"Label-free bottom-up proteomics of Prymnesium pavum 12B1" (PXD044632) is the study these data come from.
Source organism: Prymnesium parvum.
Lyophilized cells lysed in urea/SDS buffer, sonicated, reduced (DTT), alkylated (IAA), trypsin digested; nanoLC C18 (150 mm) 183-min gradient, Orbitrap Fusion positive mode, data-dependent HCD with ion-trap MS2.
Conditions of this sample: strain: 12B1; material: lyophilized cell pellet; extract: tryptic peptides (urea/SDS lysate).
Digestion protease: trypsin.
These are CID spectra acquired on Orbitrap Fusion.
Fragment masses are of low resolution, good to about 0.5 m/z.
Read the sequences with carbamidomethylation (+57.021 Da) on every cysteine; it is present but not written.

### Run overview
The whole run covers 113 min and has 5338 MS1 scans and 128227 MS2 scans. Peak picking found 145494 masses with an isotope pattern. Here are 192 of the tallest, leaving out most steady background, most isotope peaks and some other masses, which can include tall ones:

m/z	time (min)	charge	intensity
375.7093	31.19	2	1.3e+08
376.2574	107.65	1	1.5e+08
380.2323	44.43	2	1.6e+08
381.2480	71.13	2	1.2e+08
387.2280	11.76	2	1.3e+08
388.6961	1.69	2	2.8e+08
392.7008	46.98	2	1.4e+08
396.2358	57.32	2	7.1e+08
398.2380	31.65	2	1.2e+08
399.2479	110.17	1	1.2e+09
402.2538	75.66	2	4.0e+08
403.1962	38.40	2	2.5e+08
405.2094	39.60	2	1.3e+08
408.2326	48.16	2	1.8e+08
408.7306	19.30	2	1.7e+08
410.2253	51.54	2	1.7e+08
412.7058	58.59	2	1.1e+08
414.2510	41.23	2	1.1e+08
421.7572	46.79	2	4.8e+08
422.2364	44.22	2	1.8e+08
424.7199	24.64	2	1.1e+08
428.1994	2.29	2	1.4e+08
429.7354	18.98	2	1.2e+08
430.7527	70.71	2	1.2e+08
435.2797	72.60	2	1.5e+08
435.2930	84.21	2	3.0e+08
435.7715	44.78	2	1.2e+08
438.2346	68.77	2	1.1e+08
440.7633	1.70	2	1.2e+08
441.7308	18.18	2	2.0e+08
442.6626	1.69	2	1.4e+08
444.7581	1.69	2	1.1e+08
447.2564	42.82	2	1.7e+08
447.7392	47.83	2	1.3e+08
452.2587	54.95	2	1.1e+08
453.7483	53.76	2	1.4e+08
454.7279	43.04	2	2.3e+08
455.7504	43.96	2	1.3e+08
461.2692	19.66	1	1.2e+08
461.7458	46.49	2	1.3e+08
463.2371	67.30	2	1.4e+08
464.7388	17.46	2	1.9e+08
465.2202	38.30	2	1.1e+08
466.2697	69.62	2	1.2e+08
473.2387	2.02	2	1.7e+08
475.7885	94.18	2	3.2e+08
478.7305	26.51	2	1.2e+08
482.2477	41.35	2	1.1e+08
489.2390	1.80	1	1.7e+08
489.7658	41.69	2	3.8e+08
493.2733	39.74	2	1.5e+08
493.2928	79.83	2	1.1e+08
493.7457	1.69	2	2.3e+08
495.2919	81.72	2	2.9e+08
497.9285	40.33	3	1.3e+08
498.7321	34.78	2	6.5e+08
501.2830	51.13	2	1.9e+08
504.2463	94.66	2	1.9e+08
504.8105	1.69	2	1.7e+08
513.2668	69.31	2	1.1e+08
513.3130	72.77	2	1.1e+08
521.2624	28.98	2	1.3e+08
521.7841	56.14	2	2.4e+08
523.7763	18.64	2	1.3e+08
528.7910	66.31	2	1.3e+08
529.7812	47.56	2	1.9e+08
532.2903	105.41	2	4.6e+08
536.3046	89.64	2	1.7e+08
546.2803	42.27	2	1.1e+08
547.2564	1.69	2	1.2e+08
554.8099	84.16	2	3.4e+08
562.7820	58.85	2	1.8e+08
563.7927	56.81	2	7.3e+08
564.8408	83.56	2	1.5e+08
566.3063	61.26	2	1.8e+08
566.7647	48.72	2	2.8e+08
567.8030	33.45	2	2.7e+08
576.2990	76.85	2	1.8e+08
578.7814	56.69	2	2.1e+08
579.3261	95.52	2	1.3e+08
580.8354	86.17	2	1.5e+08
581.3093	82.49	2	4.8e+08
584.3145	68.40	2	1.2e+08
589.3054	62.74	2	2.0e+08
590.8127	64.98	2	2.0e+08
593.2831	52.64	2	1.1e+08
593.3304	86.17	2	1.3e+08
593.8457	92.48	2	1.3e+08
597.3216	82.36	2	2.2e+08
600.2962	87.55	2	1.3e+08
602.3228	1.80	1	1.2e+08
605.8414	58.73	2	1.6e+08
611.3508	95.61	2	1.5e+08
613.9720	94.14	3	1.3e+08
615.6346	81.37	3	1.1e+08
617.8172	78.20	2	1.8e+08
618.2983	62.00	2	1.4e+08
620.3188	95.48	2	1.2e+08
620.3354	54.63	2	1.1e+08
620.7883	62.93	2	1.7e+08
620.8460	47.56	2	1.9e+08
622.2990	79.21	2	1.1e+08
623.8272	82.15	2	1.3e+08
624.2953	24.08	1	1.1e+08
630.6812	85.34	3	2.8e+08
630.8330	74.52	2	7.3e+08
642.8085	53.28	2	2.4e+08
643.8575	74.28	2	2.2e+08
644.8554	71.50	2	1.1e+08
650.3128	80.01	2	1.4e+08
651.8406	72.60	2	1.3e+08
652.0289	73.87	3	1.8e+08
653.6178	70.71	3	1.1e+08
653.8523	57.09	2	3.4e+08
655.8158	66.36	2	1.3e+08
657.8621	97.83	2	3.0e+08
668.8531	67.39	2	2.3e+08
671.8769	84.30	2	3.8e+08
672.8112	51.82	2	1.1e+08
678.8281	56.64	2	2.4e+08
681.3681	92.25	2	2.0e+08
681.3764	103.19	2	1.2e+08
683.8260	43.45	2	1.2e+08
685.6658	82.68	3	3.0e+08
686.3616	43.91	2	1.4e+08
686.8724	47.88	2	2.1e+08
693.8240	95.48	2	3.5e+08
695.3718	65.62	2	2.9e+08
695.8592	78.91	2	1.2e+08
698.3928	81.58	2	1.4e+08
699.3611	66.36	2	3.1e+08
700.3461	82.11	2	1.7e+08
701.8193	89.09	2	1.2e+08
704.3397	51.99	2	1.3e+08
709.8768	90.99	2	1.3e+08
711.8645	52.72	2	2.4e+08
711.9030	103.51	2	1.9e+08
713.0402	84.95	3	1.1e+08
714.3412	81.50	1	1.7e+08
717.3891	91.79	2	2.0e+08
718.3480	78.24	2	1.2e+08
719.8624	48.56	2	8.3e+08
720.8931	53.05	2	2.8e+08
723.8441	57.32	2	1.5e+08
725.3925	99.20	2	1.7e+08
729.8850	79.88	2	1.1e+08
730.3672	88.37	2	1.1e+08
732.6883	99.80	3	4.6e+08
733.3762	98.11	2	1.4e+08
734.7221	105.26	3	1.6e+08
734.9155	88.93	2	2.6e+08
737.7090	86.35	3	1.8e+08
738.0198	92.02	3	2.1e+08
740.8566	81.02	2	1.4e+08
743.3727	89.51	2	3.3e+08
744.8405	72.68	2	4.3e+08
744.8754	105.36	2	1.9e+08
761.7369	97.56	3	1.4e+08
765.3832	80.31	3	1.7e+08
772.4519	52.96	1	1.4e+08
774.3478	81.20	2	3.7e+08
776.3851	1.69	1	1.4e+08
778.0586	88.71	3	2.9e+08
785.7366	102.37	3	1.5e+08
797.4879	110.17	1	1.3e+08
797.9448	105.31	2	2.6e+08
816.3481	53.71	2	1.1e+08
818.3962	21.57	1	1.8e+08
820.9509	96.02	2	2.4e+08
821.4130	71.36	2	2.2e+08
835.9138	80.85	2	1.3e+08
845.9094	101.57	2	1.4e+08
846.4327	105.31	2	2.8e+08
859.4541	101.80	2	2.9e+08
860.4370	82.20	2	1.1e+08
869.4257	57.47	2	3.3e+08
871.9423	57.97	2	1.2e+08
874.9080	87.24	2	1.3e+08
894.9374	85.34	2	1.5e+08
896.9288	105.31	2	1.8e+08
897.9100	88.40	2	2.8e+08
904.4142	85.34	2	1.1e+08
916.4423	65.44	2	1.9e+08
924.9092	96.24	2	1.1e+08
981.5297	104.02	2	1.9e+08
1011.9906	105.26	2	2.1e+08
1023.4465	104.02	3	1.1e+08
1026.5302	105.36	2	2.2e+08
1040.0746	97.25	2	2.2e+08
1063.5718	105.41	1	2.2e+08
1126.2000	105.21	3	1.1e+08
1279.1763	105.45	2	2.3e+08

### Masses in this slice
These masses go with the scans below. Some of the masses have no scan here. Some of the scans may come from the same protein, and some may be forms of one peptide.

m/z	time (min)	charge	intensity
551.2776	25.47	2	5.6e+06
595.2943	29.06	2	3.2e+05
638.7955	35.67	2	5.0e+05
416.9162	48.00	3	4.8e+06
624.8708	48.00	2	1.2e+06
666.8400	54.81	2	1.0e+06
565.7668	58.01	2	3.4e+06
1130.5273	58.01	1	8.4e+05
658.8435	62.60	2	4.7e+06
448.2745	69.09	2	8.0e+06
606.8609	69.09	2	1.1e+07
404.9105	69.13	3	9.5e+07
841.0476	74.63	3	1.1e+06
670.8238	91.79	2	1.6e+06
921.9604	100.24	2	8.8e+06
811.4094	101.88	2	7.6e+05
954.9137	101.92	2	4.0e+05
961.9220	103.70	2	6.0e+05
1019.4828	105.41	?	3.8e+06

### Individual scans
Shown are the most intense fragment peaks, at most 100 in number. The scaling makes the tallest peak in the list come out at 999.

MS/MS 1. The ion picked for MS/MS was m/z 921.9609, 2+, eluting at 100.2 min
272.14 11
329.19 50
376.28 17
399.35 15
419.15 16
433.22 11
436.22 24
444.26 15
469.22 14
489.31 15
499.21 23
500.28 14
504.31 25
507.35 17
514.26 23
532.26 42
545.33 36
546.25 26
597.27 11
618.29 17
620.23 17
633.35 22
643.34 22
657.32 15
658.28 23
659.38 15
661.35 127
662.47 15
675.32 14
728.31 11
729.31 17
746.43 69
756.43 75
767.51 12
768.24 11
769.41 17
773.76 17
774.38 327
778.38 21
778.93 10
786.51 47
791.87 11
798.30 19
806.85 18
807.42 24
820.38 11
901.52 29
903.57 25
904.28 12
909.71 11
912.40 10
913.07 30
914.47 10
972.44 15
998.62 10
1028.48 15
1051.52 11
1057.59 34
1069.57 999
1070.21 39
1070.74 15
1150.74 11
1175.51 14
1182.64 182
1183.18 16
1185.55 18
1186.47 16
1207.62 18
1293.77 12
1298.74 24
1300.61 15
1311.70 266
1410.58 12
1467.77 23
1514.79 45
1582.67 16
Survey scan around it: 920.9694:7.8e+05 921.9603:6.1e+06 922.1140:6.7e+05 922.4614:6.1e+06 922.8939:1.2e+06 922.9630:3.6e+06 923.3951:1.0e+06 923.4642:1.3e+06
Ions assigned: 329.19 is y3 | 545.33 is y5 | 658.28 is y6 | 786.51 is y7 | 901.52 is y8 | 1069.57 is y10 | 1182.64 is y11 | 1311.70 is y12 | 1467.77 is y14 | 532.26 is b5 | 661.35 is b6 | 774.38 is b7 | 1057.59 is b10 | 1298.74 is b12 | 1514.79 is b14 | 514.26 is b5-H2O | 643.34 is b6-H2O | 756.43 is b7-H2O | 504.31 is a5 | 633.35 is a6 | 746.43 is a7 | 913.07 is parent-H2O 2+ | 662.47 is b6 iso1
Putative IDs: {"FLDGVELPADQLTDGPR": "99%"}

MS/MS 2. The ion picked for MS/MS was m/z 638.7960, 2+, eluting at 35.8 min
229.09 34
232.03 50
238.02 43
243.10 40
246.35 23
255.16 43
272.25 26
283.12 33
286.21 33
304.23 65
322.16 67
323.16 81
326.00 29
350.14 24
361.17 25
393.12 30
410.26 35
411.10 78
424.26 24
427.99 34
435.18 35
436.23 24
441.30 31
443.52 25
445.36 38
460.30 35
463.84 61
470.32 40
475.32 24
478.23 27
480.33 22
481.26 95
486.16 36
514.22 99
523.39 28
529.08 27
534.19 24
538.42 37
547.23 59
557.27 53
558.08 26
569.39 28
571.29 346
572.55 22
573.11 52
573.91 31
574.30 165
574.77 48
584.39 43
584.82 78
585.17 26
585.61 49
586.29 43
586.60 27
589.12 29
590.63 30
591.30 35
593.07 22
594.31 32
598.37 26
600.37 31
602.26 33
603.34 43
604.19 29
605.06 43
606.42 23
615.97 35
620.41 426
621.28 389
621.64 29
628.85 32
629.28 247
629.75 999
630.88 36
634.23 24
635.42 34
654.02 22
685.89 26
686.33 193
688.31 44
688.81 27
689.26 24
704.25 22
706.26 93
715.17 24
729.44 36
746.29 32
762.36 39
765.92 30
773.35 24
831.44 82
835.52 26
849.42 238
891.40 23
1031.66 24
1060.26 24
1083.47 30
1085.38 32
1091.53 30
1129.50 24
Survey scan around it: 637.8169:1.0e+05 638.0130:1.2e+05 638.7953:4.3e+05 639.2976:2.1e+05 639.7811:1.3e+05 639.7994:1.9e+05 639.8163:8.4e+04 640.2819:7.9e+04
Ions assigned: 304.23 is y2 | 514.22 is y4 | 571.29 is y5 | 686.33 is y6 | 849.42 is y7 | 1091.53 is y10 | 243.10 is b3 | 591.30 is b6 | 706.26 is b7 | 831.44 is y7-H2O | 283.12 is b4-NH3 | 410.26 is b5-H2O | 411.10 is b5-NH3 | 574.30 is b6-NH3 | 688.31 is b7-H2O | 746.29 is b8-NH3 | 629.75 is parent-H2O 2+
Putative IDs: {"QGGGQYDGPIER": "99%"}

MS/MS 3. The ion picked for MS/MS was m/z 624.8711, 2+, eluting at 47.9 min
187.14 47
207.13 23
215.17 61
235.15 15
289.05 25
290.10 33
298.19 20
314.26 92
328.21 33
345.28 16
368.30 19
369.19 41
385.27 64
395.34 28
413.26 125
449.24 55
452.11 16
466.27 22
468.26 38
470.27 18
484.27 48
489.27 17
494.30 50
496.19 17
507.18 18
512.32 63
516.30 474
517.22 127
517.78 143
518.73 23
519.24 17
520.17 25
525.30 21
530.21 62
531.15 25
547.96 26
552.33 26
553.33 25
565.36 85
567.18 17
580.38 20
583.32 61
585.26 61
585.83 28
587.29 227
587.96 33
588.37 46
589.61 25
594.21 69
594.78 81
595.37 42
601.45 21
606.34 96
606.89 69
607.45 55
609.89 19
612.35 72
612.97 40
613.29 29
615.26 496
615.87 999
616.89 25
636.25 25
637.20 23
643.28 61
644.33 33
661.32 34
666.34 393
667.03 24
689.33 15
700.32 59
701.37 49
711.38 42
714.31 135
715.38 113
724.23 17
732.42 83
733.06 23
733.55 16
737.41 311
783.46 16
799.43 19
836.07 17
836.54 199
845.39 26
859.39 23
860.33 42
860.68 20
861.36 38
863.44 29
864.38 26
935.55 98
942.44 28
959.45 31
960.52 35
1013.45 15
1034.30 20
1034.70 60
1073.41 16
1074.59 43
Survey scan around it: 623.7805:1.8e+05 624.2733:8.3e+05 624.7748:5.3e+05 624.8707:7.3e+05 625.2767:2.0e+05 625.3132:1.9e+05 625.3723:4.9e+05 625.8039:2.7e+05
Ions assigned: 345.28 is y3 | 666.34 is y6 | 737.41 is y7 | 836.54 is y8 | 935.55 is y9 | 1034.70 is y10 | 517.78 is y10 2+ | 215.17 is b2 | 314.26 is b3 | 413.26 is b4 | 512.32 is b5 | 583.32 is b6 | 1074.59 is b11 | 328.21 is y3-NH3 | 552.33 is y5-NH3 | 395.34 is b4-H2O | 494.30 is b5-H2O | 565.36 is b6-H2O | 187.14 is a2 | 385.27 is a4 | 484.27 is a5 | 615.87 is parent-H2O 2+
Putative IDs: {"TIVVVAPSHGIR": "99%"}

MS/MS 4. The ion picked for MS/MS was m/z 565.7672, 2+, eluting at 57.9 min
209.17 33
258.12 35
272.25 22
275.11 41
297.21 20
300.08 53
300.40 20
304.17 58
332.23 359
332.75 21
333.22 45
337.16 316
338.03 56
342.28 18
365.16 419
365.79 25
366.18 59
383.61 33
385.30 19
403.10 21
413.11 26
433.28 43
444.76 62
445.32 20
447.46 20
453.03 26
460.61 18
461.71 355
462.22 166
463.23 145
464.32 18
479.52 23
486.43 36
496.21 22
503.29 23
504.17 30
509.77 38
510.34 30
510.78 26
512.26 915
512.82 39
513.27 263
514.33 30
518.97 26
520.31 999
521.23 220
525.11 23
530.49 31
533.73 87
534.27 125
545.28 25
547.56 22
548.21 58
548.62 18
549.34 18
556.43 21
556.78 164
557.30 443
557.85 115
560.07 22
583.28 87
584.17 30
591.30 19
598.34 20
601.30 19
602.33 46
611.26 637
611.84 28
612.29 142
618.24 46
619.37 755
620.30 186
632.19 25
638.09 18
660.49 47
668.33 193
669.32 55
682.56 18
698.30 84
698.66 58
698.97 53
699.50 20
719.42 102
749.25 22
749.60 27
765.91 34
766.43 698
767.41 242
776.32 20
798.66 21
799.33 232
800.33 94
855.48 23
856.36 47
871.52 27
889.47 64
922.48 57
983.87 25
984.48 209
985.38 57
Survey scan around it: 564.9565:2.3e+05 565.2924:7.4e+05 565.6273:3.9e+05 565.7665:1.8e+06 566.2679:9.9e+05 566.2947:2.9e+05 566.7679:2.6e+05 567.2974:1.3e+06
Ions assigned: 275.11 is y2 | 332.23 is y3 | 463.23 is y4 | 520.31 is y5 | 619.37 is y6 | 766.43 is y7 | 922.48 is y9 | 461.71 is y9 2+ | 209.17 is b2 | 365.16 is b4 | 512.26 is b5 | 611.26 is b6 | 668.33 is b7 | 799.33 is b8 | 856.36 is b9 | 984.48 is b10 | 503.29 is y5-NH3 | 602.33 is y6-NH3 | 583.28 is a6 | 556.78 is parent-H2O 2+ | 464.32 is y4 iso1 | 521.23 is y5 iso1 | 620.30 is y6 iso1 | 669.32 is b7 iso1 | 767.41 is y7 iso1 | 800.33 is b8 iso1 | 985.38 is b10 iso1
Putative IDs: {"(pyro)-QPGVM(ox)VGMGQK": "99%"}

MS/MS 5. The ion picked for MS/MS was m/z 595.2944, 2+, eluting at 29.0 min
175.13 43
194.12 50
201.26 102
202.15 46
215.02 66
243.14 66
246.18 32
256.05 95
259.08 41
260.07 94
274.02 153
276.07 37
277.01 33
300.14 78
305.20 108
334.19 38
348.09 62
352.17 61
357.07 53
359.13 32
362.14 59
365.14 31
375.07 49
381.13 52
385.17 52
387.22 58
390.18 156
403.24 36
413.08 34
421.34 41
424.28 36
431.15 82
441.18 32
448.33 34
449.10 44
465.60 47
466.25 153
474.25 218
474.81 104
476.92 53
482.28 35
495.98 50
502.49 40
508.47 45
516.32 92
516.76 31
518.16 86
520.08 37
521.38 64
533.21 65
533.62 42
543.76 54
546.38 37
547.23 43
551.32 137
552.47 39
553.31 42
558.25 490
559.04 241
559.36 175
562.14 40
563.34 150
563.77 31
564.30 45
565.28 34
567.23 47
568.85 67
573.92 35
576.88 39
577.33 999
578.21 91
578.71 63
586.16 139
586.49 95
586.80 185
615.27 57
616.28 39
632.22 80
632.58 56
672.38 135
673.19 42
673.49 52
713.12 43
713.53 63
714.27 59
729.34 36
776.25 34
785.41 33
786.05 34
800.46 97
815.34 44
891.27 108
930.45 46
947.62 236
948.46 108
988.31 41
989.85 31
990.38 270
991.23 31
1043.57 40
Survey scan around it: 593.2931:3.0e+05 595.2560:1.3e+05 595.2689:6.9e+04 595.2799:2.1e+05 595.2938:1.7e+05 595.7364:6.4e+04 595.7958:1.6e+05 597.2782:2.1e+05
Ions assigned: 260.07 is y2 | 558.25 is y6 | 672.38 is y7 | 800.46 is y8 | 947.62 is y9 | 474.25 is y9 2+ | 390.18 is b3 | 518.16 is b4 | 632.22 is b5 | 729.34 is b6 | 1043.57 is b10 | 387.22 is y4-NH3 | 615.27 is b5-NH3 | 362.14 is a3 | 586.16 is parent-H2O 2+ | 673.19 is y7 iso1 | 948.46 is y9 iso1
Putative IDs: {"LEM(ox)QNPGGSLK": "99%"}

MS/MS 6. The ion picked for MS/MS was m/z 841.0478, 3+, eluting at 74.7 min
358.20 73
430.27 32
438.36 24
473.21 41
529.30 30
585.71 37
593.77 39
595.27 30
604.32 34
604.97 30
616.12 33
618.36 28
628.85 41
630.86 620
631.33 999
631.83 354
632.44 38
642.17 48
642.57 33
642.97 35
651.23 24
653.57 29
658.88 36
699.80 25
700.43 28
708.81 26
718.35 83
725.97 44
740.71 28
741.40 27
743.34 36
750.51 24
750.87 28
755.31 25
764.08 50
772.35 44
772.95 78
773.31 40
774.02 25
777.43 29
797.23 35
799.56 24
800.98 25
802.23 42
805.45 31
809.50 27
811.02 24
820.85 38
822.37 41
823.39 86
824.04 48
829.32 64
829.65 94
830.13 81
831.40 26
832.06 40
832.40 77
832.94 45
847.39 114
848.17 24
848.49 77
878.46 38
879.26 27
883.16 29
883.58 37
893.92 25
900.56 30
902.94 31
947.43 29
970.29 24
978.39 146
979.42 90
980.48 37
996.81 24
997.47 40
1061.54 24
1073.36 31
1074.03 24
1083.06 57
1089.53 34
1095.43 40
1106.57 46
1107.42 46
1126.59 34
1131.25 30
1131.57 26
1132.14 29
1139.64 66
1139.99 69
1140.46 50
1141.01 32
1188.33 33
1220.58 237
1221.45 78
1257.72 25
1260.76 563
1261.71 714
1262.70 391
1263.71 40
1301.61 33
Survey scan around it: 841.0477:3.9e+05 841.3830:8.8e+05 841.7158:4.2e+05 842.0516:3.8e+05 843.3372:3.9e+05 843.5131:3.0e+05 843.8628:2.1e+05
Ions assigned: 358.20 is y3 | 473.21 is y4 | 604.32 is y5 | 718.35 is y6 | 847.39 is y7 | 978.39 is y8 | 1106.57 is y9 | 1220.58 is y10 | 822.37 is y13 2+ | 529.30 is b5 | 741.40 is b7 | 878.46 is b8 | 1301.61 is b11 | 829.65 is b14-NH3 2+ | 879.26 is b8 iso1 | 979.42 is y8 iso1 | 1221.45 is y10 iso1
Putative IDs: {"ELASKPDHFYINQMENMDNPK": "99%"}

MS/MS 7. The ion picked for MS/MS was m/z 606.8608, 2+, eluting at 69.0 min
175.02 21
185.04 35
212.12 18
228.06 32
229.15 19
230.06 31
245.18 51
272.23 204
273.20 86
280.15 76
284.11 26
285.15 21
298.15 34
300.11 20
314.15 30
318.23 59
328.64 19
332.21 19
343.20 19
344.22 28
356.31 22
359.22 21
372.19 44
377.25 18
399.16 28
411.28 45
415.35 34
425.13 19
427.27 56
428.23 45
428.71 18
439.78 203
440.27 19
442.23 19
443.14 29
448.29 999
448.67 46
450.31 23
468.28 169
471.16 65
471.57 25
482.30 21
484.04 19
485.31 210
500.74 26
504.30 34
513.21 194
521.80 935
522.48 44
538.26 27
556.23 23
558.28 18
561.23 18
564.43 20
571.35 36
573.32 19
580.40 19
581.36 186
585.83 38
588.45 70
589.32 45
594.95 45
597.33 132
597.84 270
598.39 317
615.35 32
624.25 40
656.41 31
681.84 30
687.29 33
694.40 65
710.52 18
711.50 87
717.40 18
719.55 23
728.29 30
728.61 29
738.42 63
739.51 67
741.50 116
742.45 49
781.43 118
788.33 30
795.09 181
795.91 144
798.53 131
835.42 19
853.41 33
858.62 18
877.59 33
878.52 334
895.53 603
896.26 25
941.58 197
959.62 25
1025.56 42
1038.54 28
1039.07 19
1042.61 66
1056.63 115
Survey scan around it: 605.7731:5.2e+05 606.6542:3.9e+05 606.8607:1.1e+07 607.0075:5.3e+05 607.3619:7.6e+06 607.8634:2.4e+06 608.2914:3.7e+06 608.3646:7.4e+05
Ions assigned: 272.23 is y2 | 485.31 is y4 | 598.39 is y5 | 711.50 is y6 | 798.53 is y7 | 895.53 is y8 | 448.29 is y8 2+ | 1042.61 is y9 | 521.80 is y9 2+ | 318.23 is b3 | 415.35 is b4 | 615.35 is b6 | 941.58 is b9 | 1038.54 is b10 | 411.28 is y3-NH3 | 468.28 is y4-NH3 | 581.36 is y5-NH3 | 781.43 is y7-NH3 | 877.59 is y8-H2O | 878.52 is y8-NH3 | 300.11 is b3-H2O | 597.33 is b6-H2O | 597.84 is parent-H2O 2+
Putative IDs: {"AVFPSIIGRPR": "99%"}

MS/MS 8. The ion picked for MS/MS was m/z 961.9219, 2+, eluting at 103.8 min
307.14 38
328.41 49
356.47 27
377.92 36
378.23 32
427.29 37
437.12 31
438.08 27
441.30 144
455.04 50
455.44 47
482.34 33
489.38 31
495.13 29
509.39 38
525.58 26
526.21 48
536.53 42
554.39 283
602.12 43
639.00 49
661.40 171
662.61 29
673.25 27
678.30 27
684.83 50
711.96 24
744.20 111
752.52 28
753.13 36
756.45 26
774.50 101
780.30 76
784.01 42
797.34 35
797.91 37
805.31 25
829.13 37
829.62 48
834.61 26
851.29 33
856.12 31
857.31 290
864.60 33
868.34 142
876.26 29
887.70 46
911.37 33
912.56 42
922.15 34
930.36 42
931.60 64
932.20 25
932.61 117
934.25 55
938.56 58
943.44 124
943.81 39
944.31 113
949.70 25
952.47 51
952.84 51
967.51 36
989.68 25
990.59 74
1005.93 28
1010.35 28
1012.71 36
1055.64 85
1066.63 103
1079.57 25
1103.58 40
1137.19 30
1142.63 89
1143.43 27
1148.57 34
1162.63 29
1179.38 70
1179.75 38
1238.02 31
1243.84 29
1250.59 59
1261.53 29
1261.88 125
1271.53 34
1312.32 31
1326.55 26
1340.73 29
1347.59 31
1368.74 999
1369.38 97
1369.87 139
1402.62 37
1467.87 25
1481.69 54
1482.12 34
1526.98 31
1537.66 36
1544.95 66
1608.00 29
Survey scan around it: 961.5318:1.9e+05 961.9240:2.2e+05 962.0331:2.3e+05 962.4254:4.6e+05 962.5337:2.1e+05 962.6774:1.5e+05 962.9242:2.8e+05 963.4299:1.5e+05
Ions assigned: 307.14 is y2 | 495.13 is y4 | 868.34 is y8 | 967.51 is y9 | 1066.63 is y10 | 1250.59 is y12 | 661.40 is y13 2+ | 602.12 is b5 | 673.25 is b6 | 744.20 is b7 | 857.31 is b8 | 1055.64 is b10 | 851.29 is y8-NH3 | 1402.62 is y14-H2O | 938.56 is b9-H2O | 1142.63 is a11
Putative IDs: {"(ac)-SDEEVAALVVDNGSGMCK": "99%"}

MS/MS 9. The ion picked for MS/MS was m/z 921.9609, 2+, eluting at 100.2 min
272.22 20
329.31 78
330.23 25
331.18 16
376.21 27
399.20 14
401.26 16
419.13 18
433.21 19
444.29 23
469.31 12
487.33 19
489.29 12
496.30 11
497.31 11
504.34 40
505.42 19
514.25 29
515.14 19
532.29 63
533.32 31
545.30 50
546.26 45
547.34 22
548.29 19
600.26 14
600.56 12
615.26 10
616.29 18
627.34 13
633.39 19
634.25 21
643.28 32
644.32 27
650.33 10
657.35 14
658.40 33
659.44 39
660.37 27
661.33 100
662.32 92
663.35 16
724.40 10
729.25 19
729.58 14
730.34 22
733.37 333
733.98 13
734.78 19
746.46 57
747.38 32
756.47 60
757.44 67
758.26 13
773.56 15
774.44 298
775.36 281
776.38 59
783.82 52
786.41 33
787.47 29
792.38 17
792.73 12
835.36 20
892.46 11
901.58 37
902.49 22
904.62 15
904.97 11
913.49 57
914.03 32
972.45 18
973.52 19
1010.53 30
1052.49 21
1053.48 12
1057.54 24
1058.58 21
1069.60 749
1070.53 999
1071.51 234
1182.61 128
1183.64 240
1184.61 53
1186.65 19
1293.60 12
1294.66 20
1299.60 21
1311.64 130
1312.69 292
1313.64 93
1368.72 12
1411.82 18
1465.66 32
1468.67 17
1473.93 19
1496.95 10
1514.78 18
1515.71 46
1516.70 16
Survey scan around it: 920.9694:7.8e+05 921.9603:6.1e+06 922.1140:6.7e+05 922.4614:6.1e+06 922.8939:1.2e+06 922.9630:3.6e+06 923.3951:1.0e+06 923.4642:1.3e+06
The same precursor as scan 1 and at about the same time. The peaks in common include that scan's y3, y5, y6, y7, y8, y10, y11 and y12.
Ions assigned: 329.31 is y3 | 444.29 is y4 | 545.30 is y5 | 658.40 is y6 | 786.41 is y7 | 901.58 is y8 | 1069.60 is y10 | 1182.61 is y11 | 1311.64 is y12 | 376.21 is b3 | 532.29 is b5 | 661.33 is b6 | 774.44 is b7 | 1057.54 is b10 | 1052.49 is y10-NH3 | 1294.66 is y12-NH3 | 514.25 is b5-H2O | 643.28 is b6-H2O | 756.47 is b7-H2O | 757.44 is b7-NH3 | 504.34 is a5 | 746.46 is a7 | 758.26 is b7-NH3 iso1 | 902.49 is y8 iso1 | 1053.48 is y10-NH3 iso1
Putative IDs: {"FLDGVELPADQLTDGPR": "99%"}

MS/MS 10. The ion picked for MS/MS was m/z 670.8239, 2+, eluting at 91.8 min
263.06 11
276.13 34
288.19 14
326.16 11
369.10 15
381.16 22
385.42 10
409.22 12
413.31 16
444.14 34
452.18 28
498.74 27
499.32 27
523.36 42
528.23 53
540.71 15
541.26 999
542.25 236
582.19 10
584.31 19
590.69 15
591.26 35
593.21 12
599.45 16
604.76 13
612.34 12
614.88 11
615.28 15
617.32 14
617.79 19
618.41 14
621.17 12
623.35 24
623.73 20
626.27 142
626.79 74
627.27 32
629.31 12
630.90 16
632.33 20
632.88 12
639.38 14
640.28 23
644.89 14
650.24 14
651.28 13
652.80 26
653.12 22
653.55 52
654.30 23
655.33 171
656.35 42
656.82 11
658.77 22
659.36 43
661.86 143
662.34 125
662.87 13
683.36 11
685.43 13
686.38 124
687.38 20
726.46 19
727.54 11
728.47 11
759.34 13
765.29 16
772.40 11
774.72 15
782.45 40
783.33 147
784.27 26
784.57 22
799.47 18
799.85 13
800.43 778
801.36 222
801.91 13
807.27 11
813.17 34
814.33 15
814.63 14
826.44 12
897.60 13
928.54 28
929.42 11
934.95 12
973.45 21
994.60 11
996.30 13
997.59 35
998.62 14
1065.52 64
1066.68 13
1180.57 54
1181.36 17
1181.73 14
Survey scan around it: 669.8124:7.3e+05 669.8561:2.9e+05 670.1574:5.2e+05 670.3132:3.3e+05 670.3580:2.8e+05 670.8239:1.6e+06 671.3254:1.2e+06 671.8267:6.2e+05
Ions assigned: 276.13 is y3 | 444.14 is y5 | 541.26 is y6 | 655.33 is y7 | 928.54 is y10 | 528.23 is b4 | 686.38 is b6 | 800.43 is b7 | 1065.52 is b10 | 1180.57 is b11 | 523.36 is y6-H2O | 782.45 is b7-H2O | 783.33 is b7-NH3 | 661.86 is parent-H2O 2+ | 542.25 is y6 iso1 | 656.35 is y7 iso1 | 687.38 is b6 iso1 | 784.27 is b7-NH3 iso1 | 801.36 is b7 iso1 | 929.42 is y10 iso1 | 1066.68 is b10 iso1
Putative IDs: {"LLWDSANPPADAA": "99%"}

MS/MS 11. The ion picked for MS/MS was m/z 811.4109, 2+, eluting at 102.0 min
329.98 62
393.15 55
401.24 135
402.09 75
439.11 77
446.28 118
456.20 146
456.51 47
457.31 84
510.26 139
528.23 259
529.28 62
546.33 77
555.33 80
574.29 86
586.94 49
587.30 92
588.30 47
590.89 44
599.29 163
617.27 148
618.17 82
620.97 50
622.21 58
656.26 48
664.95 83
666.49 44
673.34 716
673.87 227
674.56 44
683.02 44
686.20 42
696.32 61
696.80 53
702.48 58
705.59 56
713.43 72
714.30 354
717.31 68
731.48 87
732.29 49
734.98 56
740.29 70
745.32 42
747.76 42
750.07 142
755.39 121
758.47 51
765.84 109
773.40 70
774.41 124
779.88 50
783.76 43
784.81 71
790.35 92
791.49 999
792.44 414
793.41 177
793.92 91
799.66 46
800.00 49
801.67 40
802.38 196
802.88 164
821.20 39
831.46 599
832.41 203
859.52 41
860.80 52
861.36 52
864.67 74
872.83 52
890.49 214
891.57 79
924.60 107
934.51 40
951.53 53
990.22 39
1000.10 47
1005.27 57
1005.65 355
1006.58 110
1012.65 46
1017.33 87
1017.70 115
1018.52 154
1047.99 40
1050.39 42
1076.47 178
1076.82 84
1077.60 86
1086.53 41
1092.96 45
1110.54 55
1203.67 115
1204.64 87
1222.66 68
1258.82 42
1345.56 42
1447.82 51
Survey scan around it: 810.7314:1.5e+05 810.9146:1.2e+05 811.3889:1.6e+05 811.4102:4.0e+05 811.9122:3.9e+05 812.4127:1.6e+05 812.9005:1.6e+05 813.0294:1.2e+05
Ions assigned: 393.15 is y3 | 791.49 is y7 | 890.49 is y8 | 1005.65 is y9 | 1076.47 is y10 | 574.29 is y11 2+ | 673.34 is y13 2+ | 546.33 is b5 | 617.27 is b6 | 732.29 is b7 | 831.46 is b8 | 1447.82 is b14 | 773.40 is y7-H2O | 774.41 is y7-NH3 | 528.23 is b5-H2O | 599.29 is b6-H2O | 714.30 is b7-H2O | 802.38 is parent-H2O 2+ | 792.44 is y7 iso1 | 832.41 is b8 iso1 | 891.57 is y8 iso1 | 1006.58 is y9 iso1
Putative IDs: {"EFPTAADVPSTLFAR": "99%"}

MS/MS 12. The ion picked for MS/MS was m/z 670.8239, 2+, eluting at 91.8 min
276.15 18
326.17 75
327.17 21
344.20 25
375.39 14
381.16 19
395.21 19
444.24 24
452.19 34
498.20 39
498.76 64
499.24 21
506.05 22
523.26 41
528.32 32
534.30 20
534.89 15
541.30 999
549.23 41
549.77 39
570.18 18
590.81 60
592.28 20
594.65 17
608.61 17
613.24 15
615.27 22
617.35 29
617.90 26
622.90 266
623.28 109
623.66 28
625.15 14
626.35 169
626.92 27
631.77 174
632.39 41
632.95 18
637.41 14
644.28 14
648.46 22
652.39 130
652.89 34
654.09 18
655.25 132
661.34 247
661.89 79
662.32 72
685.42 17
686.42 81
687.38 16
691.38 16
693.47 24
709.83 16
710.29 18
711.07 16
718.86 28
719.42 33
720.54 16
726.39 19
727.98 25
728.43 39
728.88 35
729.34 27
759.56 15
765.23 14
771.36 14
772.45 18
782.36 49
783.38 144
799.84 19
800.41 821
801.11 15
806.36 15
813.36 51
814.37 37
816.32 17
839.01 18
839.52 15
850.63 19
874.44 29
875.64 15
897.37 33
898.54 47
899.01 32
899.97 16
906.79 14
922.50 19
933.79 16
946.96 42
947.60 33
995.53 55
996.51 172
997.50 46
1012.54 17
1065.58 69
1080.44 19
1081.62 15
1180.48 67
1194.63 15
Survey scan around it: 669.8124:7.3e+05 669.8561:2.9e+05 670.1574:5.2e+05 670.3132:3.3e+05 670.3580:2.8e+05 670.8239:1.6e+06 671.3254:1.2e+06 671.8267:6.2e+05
The same precursor as scan 10 and at about the same time. Recurring here: scan 10's b4, b6, b7, b10, b11, y5, y6 and y7.
Ions assigned: 444.24 is y5 | 541.30 is y6 | 655.25 is y7 | 813.36 is y9 | 528.32 is b4 | 615.27 is b5 | 686.42 is b6 | 800.41 is b7 | 897.37 is b8 | 1065.58 is b10 | 1180.48 is b11 | 523.26 is y6-H2O | 782.36 is b7-H2O | 783.38 is b7-NH3 | 661.89 is parent-H2O 2+ | 687.38 is b6 iso1
Putative IDs: {"LLWDSANPPADAA": "99%"}

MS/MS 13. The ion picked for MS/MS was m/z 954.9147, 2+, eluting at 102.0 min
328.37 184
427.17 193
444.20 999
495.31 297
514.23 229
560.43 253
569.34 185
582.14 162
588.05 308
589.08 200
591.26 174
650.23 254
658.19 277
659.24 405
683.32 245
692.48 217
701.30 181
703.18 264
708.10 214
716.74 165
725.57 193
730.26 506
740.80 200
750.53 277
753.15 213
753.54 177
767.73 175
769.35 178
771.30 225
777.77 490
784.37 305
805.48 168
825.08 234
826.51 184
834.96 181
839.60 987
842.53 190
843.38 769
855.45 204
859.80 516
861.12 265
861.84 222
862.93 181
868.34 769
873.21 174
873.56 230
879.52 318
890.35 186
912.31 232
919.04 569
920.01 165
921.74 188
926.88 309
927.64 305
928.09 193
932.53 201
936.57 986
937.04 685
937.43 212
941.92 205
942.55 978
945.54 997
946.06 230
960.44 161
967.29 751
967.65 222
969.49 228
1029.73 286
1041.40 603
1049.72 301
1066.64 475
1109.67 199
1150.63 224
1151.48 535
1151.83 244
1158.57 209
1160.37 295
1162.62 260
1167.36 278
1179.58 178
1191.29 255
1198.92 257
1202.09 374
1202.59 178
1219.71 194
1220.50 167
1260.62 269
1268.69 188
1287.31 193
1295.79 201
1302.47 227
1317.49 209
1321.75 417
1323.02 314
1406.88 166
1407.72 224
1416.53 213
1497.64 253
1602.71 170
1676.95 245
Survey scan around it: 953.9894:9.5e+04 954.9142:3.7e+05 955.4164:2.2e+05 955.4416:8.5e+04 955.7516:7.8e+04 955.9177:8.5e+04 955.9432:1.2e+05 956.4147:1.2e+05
Compared with scan 8, the neutral mass is about 14.01 Da lighter. The peaks in common include that scan's y4, y8, y9 and y10. Moved by the same mass: that scan's b5 to 588.05, b6 to 659.24, b7 to 730.26, b8 to 843.38, b10 to 1041.40.
Ions assigned: 495.31 is y4 | 582.14 is y5 | 753.15 is y7 | 868.34 is y8 | 967.29 is y9 | 1066.64 is y10 | 1179.58 is y11 | 1321.75 is y13 | 588.05 is b5 | 659.24 is b6 | 730.26 is b7 | 843.38 is b8 | 942.55 is b9 | 1041.40 is b10 | 1602.71 is b16 | 945.54 is parent-H2O 2+
Putative IDs: {"(fo)-SDEEVAALVVDNGSGMCK": "85%", "other": "15%"}

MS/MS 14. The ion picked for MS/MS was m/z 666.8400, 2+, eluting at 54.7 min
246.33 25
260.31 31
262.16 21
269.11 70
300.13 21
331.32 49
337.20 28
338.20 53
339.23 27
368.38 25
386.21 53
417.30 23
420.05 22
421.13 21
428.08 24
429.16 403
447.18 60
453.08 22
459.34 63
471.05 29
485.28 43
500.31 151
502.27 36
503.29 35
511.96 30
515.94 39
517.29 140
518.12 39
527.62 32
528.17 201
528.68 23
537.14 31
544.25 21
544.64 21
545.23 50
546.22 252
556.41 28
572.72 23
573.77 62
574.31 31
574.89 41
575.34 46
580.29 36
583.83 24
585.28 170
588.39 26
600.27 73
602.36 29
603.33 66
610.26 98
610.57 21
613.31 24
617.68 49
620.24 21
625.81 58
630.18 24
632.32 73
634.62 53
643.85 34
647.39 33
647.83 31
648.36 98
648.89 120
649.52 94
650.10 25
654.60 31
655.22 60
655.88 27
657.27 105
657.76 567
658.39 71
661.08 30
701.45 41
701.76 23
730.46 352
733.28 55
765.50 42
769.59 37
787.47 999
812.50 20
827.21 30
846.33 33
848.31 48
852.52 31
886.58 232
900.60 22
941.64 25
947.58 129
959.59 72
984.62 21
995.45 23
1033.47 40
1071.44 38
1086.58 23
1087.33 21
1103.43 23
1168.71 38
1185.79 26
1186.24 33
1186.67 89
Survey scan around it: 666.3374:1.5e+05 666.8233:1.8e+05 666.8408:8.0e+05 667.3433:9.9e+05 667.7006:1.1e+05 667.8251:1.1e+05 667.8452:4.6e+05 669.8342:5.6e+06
Ions assigned: 260.31 is y2 | 331.32 is y3 | 459.34 is y5 | 730.46 is y8 | 787.47 is y9 | 886.58 is y10 | 517.29 is y11 2+ | 300.13 is b3 | 447.18 is b4 | 603.33 is b6 | 1186.67 is b13 | 429.16 is b4-H2O | 528.17 is b5-H2O | 585.28 is b6-H2O | 1168.71 is b13-H2O | 575.34 is a6 | 546.22 is b5 or y6 | 657.76 is parent-H2O 2+
Putative IDs: {"EGIM(ox)VGPSSGAAIK": "99%"}

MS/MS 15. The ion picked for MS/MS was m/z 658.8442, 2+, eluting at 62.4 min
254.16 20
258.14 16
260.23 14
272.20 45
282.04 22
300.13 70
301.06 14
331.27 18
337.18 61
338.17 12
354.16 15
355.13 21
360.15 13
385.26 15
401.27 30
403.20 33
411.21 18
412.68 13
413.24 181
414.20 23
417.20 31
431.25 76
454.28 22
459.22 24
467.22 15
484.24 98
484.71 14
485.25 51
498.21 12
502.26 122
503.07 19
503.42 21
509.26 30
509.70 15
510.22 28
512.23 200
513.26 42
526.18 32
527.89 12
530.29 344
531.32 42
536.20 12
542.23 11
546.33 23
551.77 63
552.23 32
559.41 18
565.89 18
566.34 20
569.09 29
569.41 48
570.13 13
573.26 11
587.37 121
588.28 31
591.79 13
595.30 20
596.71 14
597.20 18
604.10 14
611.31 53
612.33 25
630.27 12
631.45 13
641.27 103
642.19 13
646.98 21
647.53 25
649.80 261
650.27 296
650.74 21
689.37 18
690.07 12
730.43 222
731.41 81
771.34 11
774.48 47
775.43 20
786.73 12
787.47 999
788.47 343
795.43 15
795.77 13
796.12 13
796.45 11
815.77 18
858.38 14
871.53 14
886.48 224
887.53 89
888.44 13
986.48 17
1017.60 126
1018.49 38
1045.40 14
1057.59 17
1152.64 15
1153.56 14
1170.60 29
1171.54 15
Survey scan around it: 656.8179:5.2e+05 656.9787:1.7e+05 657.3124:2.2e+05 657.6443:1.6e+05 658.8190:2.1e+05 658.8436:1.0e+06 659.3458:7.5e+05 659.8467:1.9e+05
Against scan 14, this peptide measures about 15.99 Da lighter. The peaks in common include scan 14's b3, y5, y8, y9 and y10. Shifted by that mass, divided by the ion's charge: scan 14's b4 to 431.25, b6 to 587.37, y11 2+ to 509.26.
Ions assigned: 459.22 is y5 | 546.33 is y6 | 730.43 is y8 | 787.47 is y9 | 886.48 is y10 | 1017.60 is y11 | 509.26 is y11 2+ | 300.13 is b3 | 431.25 is b4 | 530.29 is b5 | 587.37 is b6 | 413.24 is b4-H2O | 512.23 is b5-H2O | 569.41 is b6-H2O | 272.20 is a3 | 403.20 is a4 | 502.26 is a5 | 649.80 is parent-H2O 2+ | 531.32 is b5 iso1 | 588.28 is b6 iso1 | 731.41 is y8 iso1 | 788.47 is y9 iso1 | 887.53 is y10 iso1 | 1018.49 is y11 iso1
Putative IDs: {"EGIMVGPSSGAAIK": "99%"}

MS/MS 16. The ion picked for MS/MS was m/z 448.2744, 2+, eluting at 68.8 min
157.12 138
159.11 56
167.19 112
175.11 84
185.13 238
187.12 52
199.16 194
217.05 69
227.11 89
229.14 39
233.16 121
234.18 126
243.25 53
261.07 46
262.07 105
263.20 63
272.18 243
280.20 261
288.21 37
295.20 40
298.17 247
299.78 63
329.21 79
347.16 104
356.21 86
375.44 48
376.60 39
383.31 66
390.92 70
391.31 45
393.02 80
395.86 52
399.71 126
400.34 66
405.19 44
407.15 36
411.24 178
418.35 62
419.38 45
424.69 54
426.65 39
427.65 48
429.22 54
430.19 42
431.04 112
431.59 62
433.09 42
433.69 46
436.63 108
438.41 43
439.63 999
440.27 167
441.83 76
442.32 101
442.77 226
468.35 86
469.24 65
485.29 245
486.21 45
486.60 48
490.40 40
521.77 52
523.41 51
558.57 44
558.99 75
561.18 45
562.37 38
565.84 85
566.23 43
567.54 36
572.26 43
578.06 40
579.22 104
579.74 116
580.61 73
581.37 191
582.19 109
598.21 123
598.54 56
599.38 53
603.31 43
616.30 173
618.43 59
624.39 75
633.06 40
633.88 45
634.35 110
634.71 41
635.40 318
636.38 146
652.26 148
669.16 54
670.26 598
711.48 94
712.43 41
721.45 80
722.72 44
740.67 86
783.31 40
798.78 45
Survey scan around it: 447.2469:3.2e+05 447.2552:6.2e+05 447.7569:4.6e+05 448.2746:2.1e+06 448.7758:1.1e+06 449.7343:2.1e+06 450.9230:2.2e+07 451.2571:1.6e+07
Against scan 7, the neutral mass is about 317.17 Da lighter. The two peak together, so the shorter may have broken off the longer in the ion source. The peaks in common include scan 7's y2, y4 and y6. Shifted by that mass: that scan's b6 to 298.17 (b3 here), b9 to 624.39 (b6 here), b10 to 721.45 (b7 here).
Ions assigned: 175.11 is y1 | 272.18 is y2 | 485.29 is y4 | 711.48 is y6 | 356.21 is y6 2+ | 399.71 is y7 2+ | 185.13 is b2 | 298.17 is b3 | 411.24 is b4 | 468.35 is b5 | 624.39 is b6 | 721.45 is b7 | 581.37 is y5-NH3 | 280.20 is b3-H2O | 157.12 is a2 or y1-H2O | 439.63 is parent-H2O 2+ | 486.21 is y4 iso1 | 712.43 is y6 iso1
Putative IDs: {"PSIIGRPR": "99%"}

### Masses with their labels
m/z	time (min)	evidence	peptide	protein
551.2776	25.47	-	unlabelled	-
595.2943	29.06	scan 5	LEM(ox)QNPGGSLK	Tryptophan synthase beta chain-like PALP domain-containing protein (A0AB34KC13)
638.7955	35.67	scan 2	QGGGQYDGPIER	TNase-like domain-containing protein (A0AB34IDQ7)
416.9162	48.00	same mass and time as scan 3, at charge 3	TIVVVAPSHGIR	Tryptophan synthase beta chain-like PALP domain-containing protein (A0AB34KC13)
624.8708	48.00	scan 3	TIVVVAPSHGIR	Tryptophan synthase beta chain-like PALP domain-containing protein (A0AB34KC13)
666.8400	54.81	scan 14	EGIM(ox)VGPSSGAAIK	Tryptophan synthase beta chain-like PALP domain-containing protein (A0AB34KC13)
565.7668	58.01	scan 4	(pyro)-QPGVM(ox)VGMGQK	Actin (A0AB34JCJ1)
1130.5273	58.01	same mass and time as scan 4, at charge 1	(pyro)-QPGVM(ox)VGMGQK	Actin (A0AB34JCJ1)
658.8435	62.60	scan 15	EGIMVGPSSGAAIK	Tryptophan synthase beta chain-like PALP domain-containing protein (A0AB34KC13)
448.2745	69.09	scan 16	PSIIGRPR	Actin (A0AB34JCJ1)
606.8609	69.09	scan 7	AVFPSIIGRPR	Actin (A0AB34JCJ1)
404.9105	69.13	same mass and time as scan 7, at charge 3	AVFPSIIGRPR	Actin (A0AB34JCJ1)
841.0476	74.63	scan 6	ELASKPDHFYINQMENMDNPK	Tryptophan synthase beta chain-like PALP domain-containing protein (A0AB34KC13)
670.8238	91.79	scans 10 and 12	LLWDSANPPADAA	Tryptophan synthase beta chain-like PALP domain-containing protein (A0AB34KC13)
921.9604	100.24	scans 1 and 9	FLDGVELPADQLTDGPR	Tryptophan synthase beta chain-like PALP domain-containing protein (A0AB34KC13)
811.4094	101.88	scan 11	EFPTAADVPSTLFAR	TNase-like domain-containing protein (A0AB34IDQ7)
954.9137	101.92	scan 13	(fo)-SDEEVAALVVDNGSGMCK	Actin (A0AB34JCJ1)
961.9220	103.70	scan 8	(ac)-SDEEVAALVVDNGSGMCK	Actin (A0AB34JCJ1)
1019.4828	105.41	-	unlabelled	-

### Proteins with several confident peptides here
- Scans 1, 3, 5, 6, 9, 10, 12, 14 and 15: 6 peptides of Tryptophan synthase beta chain-like PALP domain-containing protein (AB1Y20_001679, A0AB34KC13). These scans cover residues 88-98, 187-207, 286-302, 327-340, 355-366 and 397-409 of its 409 residues.
- Scans 2 and 11: 2 peptides of TNase-like domain-containing protein (AB1Y20_014453, A0AB34IDQ7). These scans cover residues 64-78 and 203-214 of its 921 residues.
- Scans 4, 7, 8, 13 and 16: 4 peptides of Actin (AB1Y20_008136, A0AB34JCJ1). These scans cover residues 2-19 and 30-51 of its 376 residues.